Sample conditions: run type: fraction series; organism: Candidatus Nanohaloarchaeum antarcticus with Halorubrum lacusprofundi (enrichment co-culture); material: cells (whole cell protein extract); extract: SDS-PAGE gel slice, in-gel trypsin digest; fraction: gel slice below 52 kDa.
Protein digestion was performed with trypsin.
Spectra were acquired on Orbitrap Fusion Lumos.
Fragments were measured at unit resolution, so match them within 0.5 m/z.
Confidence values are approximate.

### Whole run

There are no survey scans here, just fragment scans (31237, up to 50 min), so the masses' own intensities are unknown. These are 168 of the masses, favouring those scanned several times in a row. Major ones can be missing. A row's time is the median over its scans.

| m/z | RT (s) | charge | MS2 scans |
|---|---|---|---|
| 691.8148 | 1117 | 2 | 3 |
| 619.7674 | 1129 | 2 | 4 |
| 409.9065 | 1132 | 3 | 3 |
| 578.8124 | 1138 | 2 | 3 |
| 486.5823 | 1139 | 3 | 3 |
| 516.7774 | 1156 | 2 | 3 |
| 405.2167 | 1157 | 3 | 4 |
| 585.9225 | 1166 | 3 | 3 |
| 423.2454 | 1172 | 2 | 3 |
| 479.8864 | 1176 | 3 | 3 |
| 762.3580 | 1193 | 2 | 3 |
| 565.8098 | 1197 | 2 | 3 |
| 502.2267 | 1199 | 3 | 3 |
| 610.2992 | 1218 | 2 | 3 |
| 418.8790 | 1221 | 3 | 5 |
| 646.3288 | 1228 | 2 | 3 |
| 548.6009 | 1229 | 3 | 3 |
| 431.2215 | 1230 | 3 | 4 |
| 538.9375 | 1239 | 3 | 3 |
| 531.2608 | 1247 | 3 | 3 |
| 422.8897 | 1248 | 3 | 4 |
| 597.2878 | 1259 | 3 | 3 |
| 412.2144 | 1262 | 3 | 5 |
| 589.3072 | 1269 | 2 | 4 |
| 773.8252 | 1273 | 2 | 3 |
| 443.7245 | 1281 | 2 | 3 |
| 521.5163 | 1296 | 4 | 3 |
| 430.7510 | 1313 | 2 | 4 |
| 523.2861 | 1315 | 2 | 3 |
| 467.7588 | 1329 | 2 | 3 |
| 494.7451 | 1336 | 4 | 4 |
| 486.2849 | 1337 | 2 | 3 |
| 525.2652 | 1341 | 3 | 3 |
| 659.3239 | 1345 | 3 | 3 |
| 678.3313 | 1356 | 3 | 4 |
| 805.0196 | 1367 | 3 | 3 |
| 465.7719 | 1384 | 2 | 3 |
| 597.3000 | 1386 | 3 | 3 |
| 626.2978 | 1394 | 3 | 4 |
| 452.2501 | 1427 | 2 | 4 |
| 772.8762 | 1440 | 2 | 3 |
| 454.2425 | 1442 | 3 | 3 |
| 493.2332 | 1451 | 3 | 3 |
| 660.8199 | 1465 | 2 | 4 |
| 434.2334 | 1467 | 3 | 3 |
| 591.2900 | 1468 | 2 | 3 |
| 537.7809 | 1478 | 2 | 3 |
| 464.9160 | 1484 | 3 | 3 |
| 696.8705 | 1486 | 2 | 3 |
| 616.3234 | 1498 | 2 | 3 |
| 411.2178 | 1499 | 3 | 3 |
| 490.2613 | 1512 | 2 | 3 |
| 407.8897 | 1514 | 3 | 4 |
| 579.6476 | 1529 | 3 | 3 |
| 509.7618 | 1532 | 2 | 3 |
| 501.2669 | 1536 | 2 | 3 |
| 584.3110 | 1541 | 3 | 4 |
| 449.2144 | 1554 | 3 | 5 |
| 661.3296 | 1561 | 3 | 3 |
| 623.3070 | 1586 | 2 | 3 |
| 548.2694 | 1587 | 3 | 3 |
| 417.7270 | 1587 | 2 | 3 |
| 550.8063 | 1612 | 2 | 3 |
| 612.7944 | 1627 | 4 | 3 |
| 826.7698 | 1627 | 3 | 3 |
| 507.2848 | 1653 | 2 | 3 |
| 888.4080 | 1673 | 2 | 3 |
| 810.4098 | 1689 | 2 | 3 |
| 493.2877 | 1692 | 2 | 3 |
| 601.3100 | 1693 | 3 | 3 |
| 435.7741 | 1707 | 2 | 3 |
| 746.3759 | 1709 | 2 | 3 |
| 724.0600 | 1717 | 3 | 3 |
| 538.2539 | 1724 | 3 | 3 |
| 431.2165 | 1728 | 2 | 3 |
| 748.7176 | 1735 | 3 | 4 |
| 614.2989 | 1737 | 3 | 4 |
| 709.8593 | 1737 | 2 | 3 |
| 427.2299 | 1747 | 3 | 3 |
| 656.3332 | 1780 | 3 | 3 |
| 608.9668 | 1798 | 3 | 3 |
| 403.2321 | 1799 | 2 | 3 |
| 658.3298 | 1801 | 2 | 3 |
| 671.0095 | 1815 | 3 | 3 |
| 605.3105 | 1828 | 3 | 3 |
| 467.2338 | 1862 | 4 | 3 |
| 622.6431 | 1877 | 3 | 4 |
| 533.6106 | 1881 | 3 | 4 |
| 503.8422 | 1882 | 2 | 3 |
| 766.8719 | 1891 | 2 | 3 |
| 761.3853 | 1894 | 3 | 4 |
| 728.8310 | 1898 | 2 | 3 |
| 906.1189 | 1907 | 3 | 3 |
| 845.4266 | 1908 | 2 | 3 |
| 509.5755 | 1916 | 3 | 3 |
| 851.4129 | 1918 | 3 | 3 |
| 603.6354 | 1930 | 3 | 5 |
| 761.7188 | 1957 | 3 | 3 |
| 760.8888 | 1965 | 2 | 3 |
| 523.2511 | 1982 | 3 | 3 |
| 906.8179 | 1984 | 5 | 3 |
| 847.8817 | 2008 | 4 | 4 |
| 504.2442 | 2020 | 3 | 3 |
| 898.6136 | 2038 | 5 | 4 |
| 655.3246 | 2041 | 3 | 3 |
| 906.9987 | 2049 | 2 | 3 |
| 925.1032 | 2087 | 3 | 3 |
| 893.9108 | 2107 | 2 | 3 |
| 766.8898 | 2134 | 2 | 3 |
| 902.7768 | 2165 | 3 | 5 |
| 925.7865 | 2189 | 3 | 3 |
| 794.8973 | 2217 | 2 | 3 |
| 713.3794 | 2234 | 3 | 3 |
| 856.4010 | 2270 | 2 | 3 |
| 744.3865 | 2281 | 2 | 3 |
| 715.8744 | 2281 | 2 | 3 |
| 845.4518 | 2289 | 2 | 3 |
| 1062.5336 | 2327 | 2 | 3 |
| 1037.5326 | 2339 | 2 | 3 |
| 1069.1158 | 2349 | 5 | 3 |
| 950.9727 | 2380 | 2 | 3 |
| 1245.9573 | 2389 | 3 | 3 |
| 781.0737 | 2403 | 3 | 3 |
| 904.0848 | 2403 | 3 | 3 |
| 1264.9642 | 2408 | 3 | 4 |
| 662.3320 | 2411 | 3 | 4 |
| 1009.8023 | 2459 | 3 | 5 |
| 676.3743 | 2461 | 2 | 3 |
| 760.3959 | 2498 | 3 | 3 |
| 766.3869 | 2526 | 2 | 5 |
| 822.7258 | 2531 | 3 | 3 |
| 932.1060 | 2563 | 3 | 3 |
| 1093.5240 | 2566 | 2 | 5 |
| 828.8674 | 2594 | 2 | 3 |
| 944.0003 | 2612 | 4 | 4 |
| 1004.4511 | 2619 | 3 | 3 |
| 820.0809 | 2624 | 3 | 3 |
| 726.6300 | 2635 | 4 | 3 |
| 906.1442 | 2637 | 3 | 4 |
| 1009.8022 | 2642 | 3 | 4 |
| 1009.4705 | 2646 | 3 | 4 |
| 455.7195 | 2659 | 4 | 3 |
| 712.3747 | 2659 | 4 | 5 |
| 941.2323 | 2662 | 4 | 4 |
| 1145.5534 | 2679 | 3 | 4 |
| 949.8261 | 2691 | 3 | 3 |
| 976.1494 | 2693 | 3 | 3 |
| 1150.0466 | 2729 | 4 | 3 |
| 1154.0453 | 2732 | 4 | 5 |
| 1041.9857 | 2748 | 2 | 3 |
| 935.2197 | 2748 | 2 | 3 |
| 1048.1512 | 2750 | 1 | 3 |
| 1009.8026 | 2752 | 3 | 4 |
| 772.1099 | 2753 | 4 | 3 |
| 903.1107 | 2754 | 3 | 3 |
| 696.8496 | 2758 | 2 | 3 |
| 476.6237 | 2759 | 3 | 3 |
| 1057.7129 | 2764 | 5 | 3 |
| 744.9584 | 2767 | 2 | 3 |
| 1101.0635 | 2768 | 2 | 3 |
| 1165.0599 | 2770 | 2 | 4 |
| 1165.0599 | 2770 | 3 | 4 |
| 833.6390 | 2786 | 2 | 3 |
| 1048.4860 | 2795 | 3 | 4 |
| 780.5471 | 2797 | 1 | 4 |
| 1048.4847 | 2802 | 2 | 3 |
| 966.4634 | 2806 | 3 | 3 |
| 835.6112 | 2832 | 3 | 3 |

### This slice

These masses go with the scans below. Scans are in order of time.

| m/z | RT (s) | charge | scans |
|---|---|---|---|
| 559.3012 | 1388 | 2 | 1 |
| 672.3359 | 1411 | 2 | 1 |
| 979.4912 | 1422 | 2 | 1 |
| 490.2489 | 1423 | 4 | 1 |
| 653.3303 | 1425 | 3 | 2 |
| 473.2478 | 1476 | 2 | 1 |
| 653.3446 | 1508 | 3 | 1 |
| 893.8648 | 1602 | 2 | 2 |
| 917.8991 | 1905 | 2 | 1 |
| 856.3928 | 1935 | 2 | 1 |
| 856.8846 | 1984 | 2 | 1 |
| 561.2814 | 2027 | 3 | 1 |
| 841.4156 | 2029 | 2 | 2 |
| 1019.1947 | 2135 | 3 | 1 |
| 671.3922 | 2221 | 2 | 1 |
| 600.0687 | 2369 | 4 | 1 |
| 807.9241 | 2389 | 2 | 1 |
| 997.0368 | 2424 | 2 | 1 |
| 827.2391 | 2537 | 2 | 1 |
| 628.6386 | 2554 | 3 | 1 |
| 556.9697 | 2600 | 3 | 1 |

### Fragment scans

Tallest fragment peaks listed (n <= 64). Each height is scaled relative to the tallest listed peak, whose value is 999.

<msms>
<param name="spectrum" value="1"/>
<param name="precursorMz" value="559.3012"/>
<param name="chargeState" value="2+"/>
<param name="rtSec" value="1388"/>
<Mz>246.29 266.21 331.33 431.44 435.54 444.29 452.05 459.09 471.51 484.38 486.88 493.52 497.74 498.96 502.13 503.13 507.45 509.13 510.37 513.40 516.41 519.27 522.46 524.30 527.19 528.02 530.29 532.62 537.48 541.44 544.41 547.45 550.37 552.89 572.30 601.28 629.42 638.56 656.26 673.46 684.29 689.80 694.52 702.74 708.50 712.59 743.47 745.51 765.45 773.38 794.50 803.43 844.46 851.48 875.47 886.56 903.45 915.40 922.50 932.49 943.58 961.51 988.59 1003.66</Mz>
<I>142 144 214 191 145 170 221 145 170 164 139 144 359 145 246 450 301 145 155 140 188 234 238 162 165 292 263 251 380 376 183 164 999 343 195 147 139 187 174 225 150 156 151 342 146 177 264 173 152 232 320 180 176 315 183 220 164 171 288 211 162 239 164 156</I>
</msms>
Marked peaks: none made
Proposed peptides: unknown

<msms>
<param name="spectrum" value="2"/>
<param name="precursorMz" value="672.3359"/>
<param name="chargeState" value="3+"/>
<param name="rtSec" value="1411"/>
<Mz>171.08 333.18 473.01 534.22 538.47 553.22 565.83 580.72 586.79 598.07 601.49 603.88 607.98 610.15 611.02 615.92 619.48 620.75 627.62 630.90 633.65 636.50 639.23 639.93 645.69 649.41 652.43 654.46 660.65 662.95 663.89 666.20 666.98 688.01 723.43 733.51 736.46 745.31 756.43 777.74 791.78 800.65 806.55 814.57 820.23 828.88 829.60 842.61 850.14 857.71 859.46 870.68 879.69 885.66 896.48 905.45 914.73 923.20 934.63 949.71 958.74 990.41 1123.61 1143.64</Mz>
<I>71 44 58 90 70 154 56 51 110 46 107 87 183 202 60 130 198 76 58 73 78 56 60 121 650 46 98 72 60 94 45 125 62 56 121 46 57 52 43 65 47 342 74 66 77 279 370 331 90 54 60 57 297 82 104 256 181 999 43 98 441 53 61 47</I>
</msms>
Marked peaks: 171.08: b2, 534.22: y4-17 or y13^3+, 553.22: y14^3+ or y9-18^2+, 586.79: y15^3+, 615.92: y16^3+, 630.90: y10^2+, 666.20: y5, 688.01: y11^2+, 800.65: y13^2+, 828.88: y14^2+, 879.69: y15^2+, 905.45: y7-18, 923.20: y16^2+, 949.71: y17-18^2+, 958.74: y17^2+, 1123.61: y9
Proposed peptides:
1. VASTGPQNHSLTRDE[Carbamidomethyl]FAK (prob. 40%)
2. VASTGPQNHSLTRD[Carbamidomethyl]EFAK (prob. 25%)
Too few site-determining ions to place the modification firmly.

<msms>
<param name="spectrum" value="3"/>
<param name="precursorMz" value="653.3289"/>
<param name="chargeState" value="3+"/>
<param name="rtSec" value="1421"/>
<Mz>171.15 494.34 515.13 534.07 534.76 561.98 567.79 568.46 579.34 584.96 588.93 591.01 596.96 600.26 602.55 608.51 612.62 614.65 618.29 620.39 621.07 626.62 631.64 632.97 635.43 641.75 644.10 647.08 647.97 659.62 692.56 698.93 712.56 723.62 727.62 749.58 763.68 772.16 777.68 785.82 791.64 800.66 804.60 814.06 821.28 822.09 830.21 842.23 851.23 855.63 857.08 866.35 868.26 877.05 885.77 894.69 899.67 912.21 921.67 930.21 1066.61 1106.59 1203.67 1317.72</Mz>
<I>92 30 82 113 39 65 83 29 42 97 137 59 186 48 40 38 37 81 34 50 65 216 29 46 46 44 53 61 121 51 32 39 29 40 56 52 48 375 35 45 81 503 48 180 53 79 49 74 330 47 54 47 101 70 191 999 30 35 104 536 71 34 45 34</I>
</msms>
Marked peaks: 171.15: b2, 494.34: y4, 515.13: y13^3+, 534.07: y9^2+ or y14^3+, 567.79: y15^3+, 596.96: y16^3+, 602.55: y10^2+, 614.65: y17-18^3+ or y17-17^3+, 659.62: y11^2+, 772.16: y13^2+, 791.64: y14-18^2+, 800.66: y14^2+, 851.23: y15^2+, 866.35: y7, 885.77: y16-18^2+ or y16-17^2+, 894.69: y16^2+, 930.21: y17^2+, 1066.61: y9, 1203.67: y10, 1317.72: y11
Proposed peptides:
1. VASTGPQNHSLTRDEFAK (prob. 99%)

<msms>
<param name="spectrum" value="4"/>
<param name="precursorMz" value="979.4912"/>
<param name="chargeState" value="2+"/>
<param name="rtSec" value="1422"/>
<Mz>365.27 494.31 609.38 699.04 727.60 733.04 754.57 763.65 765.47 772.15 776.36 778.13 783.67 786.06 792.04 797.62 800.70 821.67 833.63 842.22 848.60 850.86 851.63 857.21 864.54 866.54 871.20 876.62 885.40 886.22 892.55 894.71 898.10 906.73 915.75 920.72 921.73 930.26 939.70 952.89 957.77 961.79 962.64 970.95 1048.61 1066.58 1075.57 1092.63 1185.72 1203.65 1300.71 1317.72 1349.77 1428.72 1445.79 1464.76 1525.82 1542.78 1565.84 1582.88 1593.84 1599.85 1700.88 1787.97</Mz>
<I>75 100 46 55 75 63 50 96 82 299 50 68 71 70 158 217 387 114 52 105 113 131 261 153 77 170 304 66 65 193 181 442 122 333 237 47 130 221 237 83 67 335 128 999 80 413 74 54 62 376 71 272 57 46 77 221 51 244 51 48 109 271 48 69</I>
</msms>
The same neutral mass as scan 3, at another charge and at about the same time. Shared peaks include scan 3's y9, y10, y11, y13^2+, y14^2+, y15^2+, y16^2+ and y17^2+.
Marked peaks: 365.27: y3, 494.31: y4, 609.38: y5, 733.04: b14^2+, 765.47: y6, 772.15: y13^2+, 797.62: b15^2+, 800.70: y14^2+, 850.86: y15^2+, 864.54: a9, 866.54: y7, 871.20: b16^2+, 892.55: b9, 894.71: y16^2+, 906.73: b17^2+, 930.26: y17^2+, 970.95: p-18^2+, 1048.61: y9-18, 1066.58: y9, 1075.57: b11-17, 1092.63: b11, 1185.72: y10-18, 1203.65: y10, 1300.71: y11-17, 1317.72: y11, 1349.77: b13, 1428.72: y12-17, 1445.79: y12, 1464.76: b14, 1525.82: y13-17, 1542.78: y13, 1565.84: a15, 1582.88: y14-17, 1593.84: b15, 1599.85: y14, 1700.88: y15, 1787.97: y16
Proposed peptides:
1. VASTGPQNHSLTRDEFAK (prob. 99%)

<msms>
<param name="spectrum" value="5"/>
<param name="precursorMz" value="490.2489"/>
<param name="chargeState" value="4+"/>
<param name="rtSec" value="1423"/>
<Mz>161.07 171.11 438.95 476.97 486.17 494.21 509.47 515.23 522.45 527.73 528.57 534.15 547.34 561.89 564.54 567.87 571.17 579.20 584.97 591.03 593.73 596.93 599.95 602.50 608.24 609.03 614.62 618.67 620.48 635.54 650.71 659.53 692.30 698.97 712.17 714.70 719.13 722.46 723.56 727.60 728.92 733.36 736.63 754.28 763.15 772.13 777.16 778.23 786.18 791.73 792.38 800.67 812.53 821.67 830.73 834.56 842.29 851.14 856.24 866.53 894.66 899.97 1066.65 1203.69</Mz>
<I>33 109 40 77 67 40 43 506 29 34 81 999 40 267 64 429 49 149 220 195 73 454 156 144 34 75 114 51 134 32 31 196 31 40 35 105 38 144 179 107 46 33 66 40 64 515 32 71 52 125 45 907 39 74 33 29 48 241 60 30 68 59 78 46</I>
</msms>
Same neutral mass as scan 4, in a different charge state and at about the same time. The peaks in common include scan 4's y4, y7, y9, y10, y13^2+, y14^2+, y15^2+ and y16^2+.
Marked peaks: 171.11: b2, 494.21: y4, 515.23: y13^3+, 534.15: y9^2+ or y14^3+, 567.87: y15^3+, 596.93: y16^3+, 602.50: y10^2+, 620.48: y17^3+, 659.53: y11^2+, 714.70: y12-18^2+ or y12-17^2+, 723.56: y12^2+, 772.13: y13^2+, 791.73: y14-18^2+ or y14-17^2+, 800.67: y14^2+, 851.14: y15^2+, 866.53: y7, 894.66: y16^2+, 1066.65: y9, 1203.69: y10
Proposed peptides:
1. VASTGPQNHSLTRDEFAK (prob. 99%)

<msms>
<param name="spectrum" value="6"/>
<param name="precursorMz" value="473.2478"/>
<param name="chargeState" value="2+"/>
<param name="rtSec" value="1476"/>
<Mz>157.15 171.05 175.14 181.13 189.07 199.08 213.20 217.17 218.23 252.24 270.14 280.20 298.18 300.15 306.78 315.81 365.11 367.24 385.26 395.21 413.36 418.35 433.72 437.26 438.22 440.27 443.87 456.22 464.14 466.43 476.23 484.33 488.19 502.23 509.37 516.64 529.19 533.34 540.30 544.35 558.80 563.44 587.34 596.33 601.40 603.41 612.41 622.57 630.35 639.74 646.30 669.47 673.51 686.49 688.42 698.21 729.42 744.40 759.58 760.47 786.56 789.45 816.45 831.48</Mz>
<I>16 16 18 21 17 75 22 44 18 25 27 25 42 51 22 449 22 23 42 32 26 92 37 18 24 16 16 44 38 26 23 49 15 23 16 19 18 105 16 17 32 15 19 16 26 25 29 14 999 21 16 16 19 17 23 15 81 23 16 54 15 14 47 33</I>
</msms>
Marked peaks: 199.08: b2-18, 217.17: b2, 298.18: b3-18, 315.81: y6^2+, 385.26: a4, 395.21: b4-18, 413.36: b4, 418.35: y4, 533.34: y5, 612.41: y6-18, 630.35: y6, 729.42: y7, 816.45: y8
Proposed peptides:
1. ESVPDSIAK (prob. 99%)

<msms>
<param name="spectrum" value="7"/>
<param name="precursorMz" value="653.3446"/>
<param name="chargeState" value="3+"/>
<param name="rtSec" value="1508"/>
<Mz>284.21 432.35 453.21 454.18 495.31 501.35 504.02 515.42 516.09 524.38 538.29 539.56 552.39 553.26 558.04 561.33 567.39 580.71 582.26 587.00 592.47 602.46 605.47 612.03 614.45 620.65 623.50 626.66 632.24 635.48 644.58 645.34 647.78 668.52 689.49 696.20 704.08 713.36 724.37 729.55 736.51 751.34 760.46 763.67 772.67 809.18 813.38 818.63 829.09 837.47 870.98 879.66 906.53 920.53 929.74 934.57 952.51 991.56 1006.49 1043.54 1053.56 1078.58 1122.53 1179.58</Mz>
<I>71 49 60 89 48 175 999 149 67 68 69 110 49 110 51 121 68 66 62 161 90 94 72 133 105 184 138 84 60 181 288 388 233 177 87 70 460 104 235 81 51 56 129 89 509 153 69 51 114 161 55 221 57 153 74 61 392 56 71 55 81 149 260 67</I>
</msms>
Marked peaks: 284.21: b3-18, 501.35: y5, 504.02: y9^2+, 515.42: y14^3+, 524.38: a5, 552.39: b5, 561.33: y10^2+, 587.00: y16^3+, 605.47: b6-18, 612.03: y11^2+, 614.45: b11-18^2+ or y17-18^3+, 620.65: y17^3+, 623.50: b11^2+ or b6, 668.52: y12^2+, 704.08: y13^2+, 713.36: y7, 729.55: b13^2+, 736.51: b7, 772.67: y14^2+, 813.38: b15^2+, 829.09: y15^2+, 837.47: b8, 879.66: y16^2+, 934.57: b9-18, 952.51: b9, 1006.49: y9
Proposed peptides:
1. VTTLHALTDHRPDAPTGR (prob. 99%)

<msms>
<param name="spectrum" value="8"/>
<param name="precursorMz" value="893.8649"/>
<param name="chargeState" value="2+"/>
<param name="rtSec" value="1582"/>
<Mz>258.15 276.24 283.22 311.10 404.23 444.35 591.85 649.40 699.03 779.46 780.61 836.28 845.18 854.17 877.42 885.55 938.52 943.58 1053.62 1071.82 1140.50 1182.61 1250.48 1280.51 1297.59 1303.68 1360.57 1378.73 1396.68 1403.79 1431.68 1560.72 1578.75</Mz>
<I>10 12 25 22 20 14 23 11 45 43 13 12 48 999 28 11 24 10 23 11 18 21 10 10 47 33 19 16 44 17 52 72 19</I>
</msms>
Marked peaks: none made
Proposed peptides: no reliable match

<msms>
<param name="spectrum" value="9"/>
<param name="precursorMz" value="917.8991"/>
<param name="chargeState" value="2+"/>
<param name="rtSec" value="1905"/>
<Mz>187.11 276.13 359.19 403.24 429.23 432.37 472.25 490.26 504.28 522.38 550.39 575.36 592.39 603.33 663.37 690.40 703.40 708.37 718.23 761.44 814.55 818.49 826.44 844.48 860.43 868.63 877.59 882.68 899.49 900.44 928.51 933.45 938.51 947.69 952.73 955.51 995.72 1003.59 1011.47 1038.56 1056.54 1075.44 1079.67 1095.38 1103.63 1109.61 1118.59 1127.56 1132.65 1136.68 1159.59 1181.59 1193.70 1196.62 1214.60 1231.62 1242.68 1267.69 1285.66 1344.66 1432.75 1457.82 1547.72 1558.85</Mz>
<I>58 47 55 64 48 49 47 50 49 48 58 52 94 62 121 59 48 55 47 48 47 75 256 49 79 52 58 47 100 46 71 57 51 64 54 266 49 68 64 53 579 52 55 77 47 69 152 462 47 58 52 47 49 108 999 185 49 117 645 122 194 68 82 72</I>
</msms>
Marked peaks: 187.11: b2, 403.24: b4, 432.37: y4, 522.38: a5, 550.39: b5, 575.36: y5-17, 592.39: y5, 603.33: b6-18, 663.37: y6, 690.40: b7-18, 708.37: b7, 761.44: b8-18, 826.44: y7, 938.51: y8-17, 955.51: y8, 1038.56: y9-18, 1056.54: y9, 1109.61: y10-18, 1127.56: y10, 1196.62: y11-18, 1214.60: y11, 1267.69: y12-18, 1285.66: y12, 1432.75: y13, 1547.72: y14
Proposed peptides:
1. GETDFASATEYAC[Carbamidomethyl]SAVR (prob. 99%)

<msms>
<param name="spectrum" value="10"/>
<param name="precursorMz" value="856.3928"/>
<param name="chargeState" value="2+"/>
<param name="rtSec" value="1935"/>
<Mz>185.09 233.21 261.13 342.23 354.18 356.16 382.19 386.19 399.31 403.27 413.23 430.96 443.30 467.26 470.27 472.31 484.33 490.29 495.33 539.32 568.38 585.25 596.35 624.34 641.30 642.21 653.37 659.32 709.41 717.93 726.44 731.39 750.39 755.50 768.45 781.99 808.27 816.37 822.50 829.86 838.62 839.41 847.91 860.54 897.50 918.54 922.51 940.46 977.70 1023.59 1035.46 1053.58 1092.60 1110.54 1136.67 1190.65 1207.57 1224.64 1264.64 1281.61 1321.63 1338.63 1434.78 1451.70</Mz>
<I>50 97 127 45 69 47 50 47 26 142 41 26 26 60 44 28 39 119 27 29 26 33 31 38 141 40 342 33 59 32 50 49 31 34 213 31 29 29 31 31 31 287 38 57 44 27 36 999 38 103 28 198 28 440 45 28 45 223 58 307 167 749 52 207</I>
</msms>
Marked peaks: 233.21: a2, 261.13: b2, 356.16: b3-18, 386.19: y3-17, 403.27: y3, 413.23: b4-18, 470.27: b5-18, 472.31: y4-18, 490.29: y4, 585.25: b6-17, 641.30: b7-18, 653.37: y5, 659.32: b7, 726.44: y14^2+, 750.39: y6-18, 755.50: b8-17, 768.45: y6, 839.41: y7, 922.51: y8-18, 940.46: y8, 1035.46: y9-18, 1053.58: y9, 1092.60: y10-18, 1110.54: y10, 1207.57: y11-17, 1224.64: y11, 1264.64: y12-17, 1281.61: y12, 1321.63: y13-17, 1338.63: y13, 1434.78: y14-17, 1451.70: y14
Proposed peptides:
1. EMLGGNGITADYSPMR (prob. 99%)

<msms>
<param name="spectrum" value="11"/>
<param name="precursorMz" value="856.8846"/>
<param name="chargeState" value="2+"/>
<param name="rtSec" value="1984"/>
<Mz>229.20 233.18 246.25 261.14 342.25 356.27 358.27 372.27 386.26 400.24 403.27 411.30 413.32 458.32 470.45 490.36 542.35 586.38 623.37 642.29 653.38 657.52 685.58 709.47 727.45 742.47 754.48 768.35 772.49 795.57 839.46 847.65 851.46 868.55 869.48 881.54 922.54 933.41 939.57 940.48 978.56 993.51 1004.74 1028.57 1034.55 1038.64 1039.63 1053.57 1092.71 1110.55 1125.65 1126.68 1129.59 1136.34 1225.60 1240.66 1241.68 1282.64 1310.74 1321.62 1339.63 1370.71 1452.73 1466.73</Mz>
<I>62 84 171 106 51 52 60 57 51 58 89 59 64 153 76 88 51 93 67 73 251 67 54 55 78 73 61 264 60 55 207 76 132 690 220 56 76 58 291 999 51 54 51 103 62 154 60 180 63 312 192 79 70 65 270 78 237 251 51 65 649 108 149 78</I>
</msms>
Compared with scan 10, this peptide measures about 0.98 Da heavier. Recurring here: that scan's y3, y4, y5, y6, y7, y8, y9 and y10.
Marked peaks: 233.18: a2, 261.14: b2, 356.27: b3-18, 386.26: y3-17, 403.27: y3, 413.32: b4-18, 490.36: y4, 586.38: b6-17, 642.29: b7-18, 653.38: y5, 768.35: y6, 839.46: y7, 922.54: y8-18, 940.48: y8, 1053.57: y9, 1092.71: y10-18, 1110.55: y10, 1225.60: y11, 1282.64: y12, 1310.74: b13, 1321.62: y13-18, 1339.63: y13, 1452.73: y14
Proposed peptides:
1. EMLGGN[Deamidated]GITADYSPMR (prob. 99%)

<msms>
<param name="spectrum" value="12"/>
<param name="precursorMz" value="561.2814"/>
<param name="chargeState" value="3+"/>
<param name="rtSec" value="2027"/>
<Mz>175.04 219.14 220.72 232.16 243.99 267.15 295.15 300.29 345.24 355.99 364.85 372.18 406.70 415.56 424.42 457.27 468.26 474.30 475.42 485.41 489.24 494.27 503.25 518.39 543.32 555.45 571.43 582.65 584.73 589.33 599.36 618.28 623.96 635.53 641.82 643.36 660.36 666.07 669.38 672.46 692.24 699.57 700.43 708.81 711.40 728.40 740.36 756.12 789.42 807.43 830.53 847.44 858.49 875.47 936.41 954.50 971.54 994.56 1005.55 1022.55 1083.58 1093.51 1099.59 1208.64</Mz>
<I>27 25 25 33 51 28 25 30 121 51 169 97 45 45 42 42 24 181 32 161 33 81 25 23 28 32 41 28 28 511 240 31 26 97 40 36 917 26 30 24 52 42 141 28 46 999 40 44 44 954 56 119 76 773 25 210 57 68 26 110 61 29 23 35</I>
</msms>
Marked peaks: 232.16: y2, 295.15: y5^2+, 300.29: b5^2+, 345.24: y3, 364.85: b6^2+, 372.18: b3, 468.26: b4-17, 474.30: y4, 475.42: y4 iso1, 485.41: b4, 589.33: y5, 599.36: b5 or y10^2+, 643.36: y6-17, 660.36: y6, 669.38: b11^2+, 700.43: a6, 728.40: b6, 789.42: y7-18, 807.43: y7, 847.44: a7, 875.47: b7, 954.50: y8, 1005.55: b8-17, 1022.55: b8, 1083.58: y9, 1093.51: b9, 1208.64: b10
Proposed peptides:
1. RSQINEFFADELGR (prob. 99%)

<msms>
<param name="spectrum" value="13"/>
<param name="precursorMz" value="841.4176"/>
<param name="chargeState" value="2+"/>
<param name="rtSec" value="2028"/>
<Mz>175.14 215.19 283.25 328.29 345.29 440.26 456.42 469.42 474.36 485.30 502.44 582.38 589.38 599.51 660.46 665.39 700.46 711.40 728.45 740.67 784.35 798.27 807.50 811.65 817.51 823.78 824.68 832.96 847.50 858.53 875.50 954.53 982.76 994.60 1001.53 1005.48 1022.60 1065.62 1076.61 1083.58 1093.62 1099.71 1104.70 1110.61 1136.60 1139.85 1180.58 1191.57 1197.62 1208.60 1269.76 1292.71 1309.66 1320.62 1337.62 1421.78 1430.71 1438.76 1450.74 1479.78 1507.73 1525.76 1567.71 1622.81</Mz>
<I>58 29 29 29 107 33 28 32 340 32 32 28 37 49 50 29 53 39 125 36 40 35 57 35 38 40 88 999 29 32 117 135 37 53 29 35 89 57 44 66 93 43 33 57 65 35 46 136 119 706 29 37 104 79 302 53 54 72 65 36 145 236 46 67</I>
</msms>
Same neutral mass as scan 12, at another charge and at about the same time. Recurring here: that scan's b10, y3, y4, y5, y6, y7, y8 and y9.
Marked peaks: 175.14: y1, 215.19: y2-17, 328.29: y3-17, 345.29: y3, 474.36: y4, 485.30: b4, 582.38: b5-17, 589.38: y5, 660.46: y6, 700.46: a6, 711.40: b6-17, 728.45: b6, 807.50: y7, 847.50: a7, 858.53: b7-17, 875.50: b7, 954.53: y8, 994.60: a8, 1005.48: b8-17, 1022.60: b8, 1076.61: b9-17, 1083.58: y9, 1093.62: b9, 1191.57: b10-17, 1197.62: y10, 1208.60: b10, 1292.71: y11-18, 1309.66: a11, 1320.62: b11-17, 1337.62: b11, 1421.78: y12-17, 1438.76: y12, 1450.74: b12, 1479.78: a13, 1507.73: b13, 1525.76: y13
Proposed peptides:
1. RSQINEFFADELGR (prob. 99%)

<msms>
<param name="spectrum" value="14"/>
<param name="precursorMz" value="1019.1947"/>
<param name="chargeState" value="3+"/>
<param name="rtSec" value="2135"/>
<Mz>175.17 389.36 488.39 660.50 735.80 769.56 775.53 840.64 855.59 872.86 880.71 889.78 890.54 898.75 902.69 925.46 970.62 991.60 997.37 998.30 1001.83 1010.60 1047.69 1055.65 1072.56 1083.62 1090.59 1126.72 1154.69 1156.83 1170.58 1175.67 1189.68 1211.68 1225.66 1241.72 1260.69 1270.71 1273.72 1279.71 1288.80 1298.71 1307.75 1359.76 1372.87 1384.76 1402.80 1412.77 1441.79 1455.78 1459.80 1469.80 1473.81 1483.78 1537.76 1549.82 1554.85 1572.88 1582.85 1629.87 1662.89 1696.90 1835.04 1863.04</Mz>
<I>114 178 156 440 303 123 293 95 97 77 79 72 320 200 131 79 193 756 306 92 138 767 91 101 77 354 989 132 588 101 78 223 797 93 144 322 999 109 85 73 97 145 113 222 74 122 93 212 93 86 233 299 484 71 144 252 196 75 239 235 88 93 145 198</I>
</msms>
Marked peaks: 175.17: y1, 389.36: y3, 660.50: y6, 735.80: b15^2+, 775.53: y7, 855.59: b8, 889.78: b18-18^2+, 890.54: y8, 898.75: b18^2+, 970.62: b9, 991.60: y9, 1055.65: a10, 1072.56: y10-18, 1083.62: b10 or b22^2+, 1090.59: y10, 1126.72: a11, 1154.69: b11, 1189.68: y11, 1241.72: b12, 1260.69: y12, 1270.71: a13, 1298.71: b13, 1359.76: y13, 1384.76: a14, 1412.77: b14, 1455.78: y14-18, 1469.80: b15, 1473.81: y14, 1483.78: y29-18^2+, 1582.85: b16, 1696.90: b17
Proposed peptides:
1. AIQSAVERDLASGNGINVAVVTDDGVDITR (prob. 99%)

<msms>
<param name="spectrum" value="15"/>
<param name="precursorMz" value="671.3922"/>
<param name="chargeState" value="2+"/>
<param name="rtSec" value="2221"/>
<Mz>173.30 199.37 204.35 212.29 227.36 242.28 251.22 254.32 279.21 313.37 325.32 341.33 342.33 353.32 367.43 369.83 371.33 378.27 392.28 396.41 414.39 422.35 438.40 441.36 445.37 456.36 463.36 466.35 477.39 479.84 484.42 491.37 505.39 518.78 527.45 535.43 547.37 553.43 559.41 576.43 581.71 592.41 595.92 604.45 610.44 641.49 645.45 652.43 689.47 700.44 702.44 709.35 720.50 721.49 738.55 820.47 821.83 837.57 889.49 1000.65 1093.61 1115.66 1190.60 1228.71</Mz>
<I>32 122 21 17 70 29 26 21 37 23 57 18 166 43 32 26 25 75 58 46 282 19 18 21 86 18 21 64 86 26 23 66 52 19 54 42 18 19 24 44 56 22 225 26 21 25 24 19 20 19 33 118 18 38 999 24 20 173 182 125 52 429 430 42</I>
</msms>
Marked peaks: 199.37: a2, 204.35: y2, 227.36: b2, 342.33: b3, 369.83: y7^2+, 396.41: y4-18, 414.39: y4, 477.39: a4, 505.39: b4, 527.45: y5, 576.43: a5, 604.45: b5, 641.49: y6, 721.49: y7-17, 738.55: y7, 837.57: y8, 1000.65: y9, 1115.66: y10, 1228.71: y11
Proposed peptides:
1. LLDYVPNLPIGK (prob. 99%)

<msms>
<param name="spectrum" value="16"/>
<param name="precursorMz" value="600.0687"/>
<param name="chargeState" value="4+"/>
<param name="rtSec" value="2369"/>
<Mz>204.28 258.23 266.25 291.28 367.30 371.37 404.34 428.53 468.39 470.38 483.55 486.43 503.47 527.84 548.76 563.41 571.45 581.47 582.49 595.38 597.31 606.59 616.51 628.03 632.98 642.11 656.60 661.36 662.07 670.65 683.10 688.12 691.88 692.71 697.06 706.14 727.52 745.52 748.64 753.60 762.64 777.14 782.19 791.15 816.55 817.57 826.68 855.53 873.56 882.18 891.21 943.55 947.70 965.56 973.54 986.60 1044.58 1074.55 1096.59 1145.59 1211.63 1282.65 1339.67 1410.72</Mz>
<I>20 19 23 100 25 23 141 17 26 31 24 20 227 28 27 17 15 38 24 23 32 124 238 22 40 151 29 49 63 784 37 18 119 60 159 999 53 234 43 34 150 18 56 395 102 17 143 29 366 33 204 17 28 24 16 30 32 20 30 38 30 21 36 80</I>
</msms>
Marked peaks: 204.28: y2, 266.25: b3, 291.28: y3, 367.30: b4, 404.34: y4, 468.39: b5, 483.55: b9^2+, 486.43: y5-17, 503.47: y5, 581.47: b6, 606.59: b11^2+, 616.51: y6, 632.98: b12-18^2+, 642.11: b12^2+ or y14-18^2+, 661.36: b13-18^2+, 670.65: b13^2+, 697.06: b14-18^2+ or b21-18^3+, 706.14: b14^2+, 727.52: y7-18, 745.52: y7, 753.60: b15-18^2+, 762.64: b15^2+, 791.15: b16^2+, 816.55: y8, 817.57: y8 iso1, 826.68: b17^2+, 855.53: y9-18, 873.56: y9, 882.18: b18-18^2+, 891.21: b18^2+, 965.56: b9, 986.60: y10, 1044.58: b21-18^2+, 1096.59: b10, 1211.63: b11, 1282.65: b12, 1339.67: b13, 1410.72: b14
Proposed peptides:
1. AGHTTIDRIMDAGALGAEIVLSGK at M+1 (prob. 99%)

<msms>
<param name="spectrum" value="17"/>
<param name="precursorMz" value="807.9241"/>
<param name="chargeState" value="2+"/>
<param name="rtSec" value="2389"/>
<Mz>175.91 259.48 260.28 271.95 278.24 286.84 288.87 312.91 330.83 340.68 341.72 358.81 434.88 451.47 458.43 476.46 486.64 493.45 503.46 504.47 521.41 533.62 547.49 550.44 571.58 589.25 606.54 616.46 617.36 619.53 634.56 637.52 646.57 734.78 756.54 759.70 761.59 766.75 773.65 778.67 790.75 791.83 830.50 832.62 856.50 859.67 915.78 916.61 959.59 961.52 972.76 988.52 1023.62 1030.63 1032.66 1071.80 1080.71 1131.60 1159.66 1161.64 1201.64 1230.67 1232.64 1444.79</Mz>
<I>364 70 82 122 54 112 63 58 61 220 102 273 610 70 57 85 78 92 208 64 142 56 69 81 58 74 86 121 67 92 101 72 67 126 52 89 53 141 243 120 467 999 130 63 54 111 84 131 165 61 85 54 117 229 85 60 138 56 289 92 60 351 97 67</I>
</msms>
Marked peaks: 547.49: y4, 646.57: y5, 830.50: y7, 856.50: b9, 959.59: y8, 1030.63: y9, 1159.66: y10, 1230.67: y11, 1444.79: y13
Proposed peptides:
1. VADVAEAEALVSWVR (prob. 90%)

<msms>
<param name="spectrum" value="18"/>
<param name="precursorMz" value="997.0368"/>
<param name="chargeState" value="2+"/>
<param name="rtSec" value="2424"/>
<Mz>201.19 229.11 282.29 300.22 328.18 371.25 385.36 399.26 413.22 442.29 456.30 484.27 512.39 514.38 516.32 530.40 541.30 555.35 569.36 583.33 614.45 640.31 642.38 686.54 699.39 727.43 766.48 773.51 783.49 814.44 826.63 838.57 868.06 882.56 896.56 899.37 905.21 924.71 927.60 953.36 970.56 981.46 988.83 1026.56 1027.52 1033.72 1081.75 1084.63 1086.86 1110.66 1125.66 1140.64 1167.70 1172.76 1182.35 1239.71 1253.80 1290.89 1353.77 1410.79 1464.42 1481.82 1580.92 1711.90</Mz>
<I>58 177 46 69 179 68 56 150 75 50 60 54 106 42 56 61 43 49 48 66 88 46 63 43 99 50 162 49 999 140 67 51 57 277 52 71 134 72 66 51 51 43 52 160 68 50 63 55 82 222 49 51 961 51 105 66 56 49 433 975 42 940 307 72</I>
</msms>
Marked peaks: none made
Proposed peptides: no confident match

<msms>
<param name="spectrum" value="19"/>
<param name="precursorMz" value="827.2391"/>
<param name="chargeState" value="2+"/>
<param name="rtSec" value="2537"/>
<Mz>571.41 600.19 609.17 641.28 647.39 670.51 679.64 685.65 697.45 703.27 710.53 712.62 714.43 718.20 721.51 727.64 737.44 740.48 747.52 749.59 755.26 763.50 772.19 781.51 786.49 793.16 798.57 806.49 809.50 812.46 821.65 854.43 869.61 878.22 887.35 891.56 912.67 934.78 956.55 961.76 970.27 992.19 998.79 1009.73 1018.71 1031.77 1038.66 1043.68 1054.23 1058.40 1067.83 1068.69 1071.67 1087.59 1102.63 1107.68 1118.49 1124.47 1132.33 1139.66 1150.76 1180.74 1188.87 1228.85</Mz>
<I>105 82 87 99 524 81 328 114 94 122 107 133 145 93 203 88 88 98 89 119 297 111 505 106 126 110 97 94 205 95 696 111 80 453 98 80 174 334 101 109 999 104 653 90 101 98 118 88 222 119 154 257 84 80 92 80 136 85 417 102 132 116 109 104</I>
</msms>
Marked peaks: none made
Proposed peptides: not identified

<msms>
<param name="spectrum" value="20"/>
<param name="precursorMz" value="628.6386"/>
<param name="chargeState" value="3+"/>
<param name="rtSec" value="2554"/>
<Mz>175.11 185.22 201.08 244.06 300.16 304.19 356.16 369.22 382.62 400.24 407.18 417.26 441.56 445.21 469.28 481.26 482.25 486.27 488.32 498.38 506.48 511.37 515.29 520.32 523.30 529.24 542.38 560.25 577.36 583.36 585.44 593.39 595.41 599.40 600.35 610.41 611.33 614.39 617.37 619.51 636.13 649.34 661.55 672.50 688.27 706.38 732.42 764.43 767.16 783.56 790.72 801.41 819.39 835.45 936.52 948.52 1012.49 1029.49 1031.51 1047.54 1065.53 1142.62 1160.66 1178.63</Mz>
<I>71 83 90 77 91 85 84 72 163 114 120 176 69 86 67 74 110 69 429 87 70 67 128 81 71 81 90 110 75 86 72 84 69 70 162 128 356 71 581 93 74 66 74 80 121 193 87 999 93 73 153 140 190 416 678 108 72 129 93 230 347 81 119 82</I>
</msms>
Marked peaks: 175.11: y1, 201.08: b2, 300.16: b3, 304.19: y2, 400.24: y3-17, 417.26: y3, 445.21: b4-18, 488.32: y4, 560.25: b5-18, 599.40: y5-18, 600.35: y5-17, 617.37: y5, 688.27: b6-18, 706.38: b6, 764.43: y6, 801.41: b7-18, 819.39: b7, 835.45: y7, 936.52: y8, 948.52: b8, 1031.51: b9-18, 1047.54: y9-18, 1065.53: y9, 1160.66: y10-18, 1178.63: y10
Proposed peptides:
1. EAVYDQLETAFEALER (prob. 99%)

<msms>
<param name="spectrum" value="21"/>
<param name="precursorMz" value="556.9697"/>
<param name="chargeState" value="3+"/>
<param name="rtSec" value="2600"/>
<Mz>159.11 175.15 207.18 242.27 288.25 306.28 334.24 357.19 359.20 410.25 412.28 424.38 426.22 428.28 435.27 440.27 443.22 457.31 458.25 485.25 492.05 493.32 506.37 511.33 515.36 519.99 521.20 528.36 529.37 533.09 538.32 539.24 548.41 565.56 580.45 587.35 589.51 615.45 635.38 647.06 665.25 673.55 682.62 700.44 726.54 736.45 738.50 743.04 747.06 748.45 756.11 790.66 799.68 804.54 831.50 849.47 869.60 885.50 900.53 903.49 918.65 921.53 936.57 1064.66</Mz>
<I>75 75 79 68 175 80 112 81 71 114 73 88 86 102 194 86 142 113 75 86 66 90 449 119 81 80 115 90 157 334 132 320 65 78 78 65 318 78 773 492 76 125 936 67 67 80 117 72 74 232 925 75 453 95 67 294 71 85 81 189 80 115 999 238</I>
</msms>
Marked peaks: 159.11: b2, 175.15: y1, 288.25: y2, 306.28: b3, 359.20: b4-18, 435.27: y3, 506.37: y4, 533.09: y9^2+, 580.45: y10-18^2+, 587.35: b6-18, 589.51: y10^2+, 635.38: y5, 647.06: y11^2+, 673.55: y12-18^2+, 682.62: y12^2+, 747.06: y13-18^2+, 748.45: y6, 756.11: y13^2+, 790.66: y14-18^2+, 799.68: y14^2+, 831.50: y7-18, 849.47: y7, 903.49: b9-18, 921.53: b9, 936.57: y8, 1064.66: y9
Proposed peptides:
1. ASFADLKSTIEAFLR (prob. 99%)

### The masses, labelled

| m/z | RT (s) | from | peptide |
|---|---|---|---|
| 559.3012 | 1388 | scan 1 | unlabelled |
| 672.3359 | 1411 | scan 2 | VASTGPQNHSLTRDE[Carbamidomethyl]FAK (only a guess) |
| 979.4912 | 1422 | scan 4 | VASTGPQNHSLTRDEFAK |
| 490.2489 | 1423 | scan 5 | VASTGPQNHSLTRDEFAK |
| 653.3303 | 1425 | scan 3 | VASTGPQNHSLTRDEFAK |
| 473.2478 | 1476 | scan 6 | ESVPDSIAK |
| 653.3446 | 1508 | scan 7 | VTTLHALTDHRPDAPTGR |
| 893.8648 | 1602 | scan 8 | unlabelled |
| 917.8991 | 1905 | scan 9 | GETDFASATEYAC[Carbamidomethyl]SAVR |
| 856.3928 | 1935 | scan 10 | EMLGGNGITADYSPMR |
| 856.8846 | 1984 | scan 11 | EMLGGN[Deamidated]GITADYSPMR |
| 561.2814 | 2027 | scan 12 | RSQINEFFADELGR |
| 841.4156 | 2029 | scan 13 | RSQINEFFADELGR |
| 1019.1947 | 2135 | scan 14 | AIQSAVERDLASGNGINVAVVTDDGVDITR |
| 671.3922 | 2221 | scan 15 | LLDYVPNLPIGK |
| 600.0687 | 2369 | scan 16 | AGHTTIDRIMDAGALGAEIVLSGK at M+1 |
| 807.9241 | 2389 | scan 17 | VADVAEAEALVSWVR |
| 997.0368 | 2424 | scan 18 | unlabelled |
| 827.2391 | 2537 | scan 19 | unlabelled |
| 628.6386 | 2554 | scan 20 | EAVYDQLETAFEALER |
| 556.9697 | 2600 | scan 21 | ASFADLKSTIEAFLR |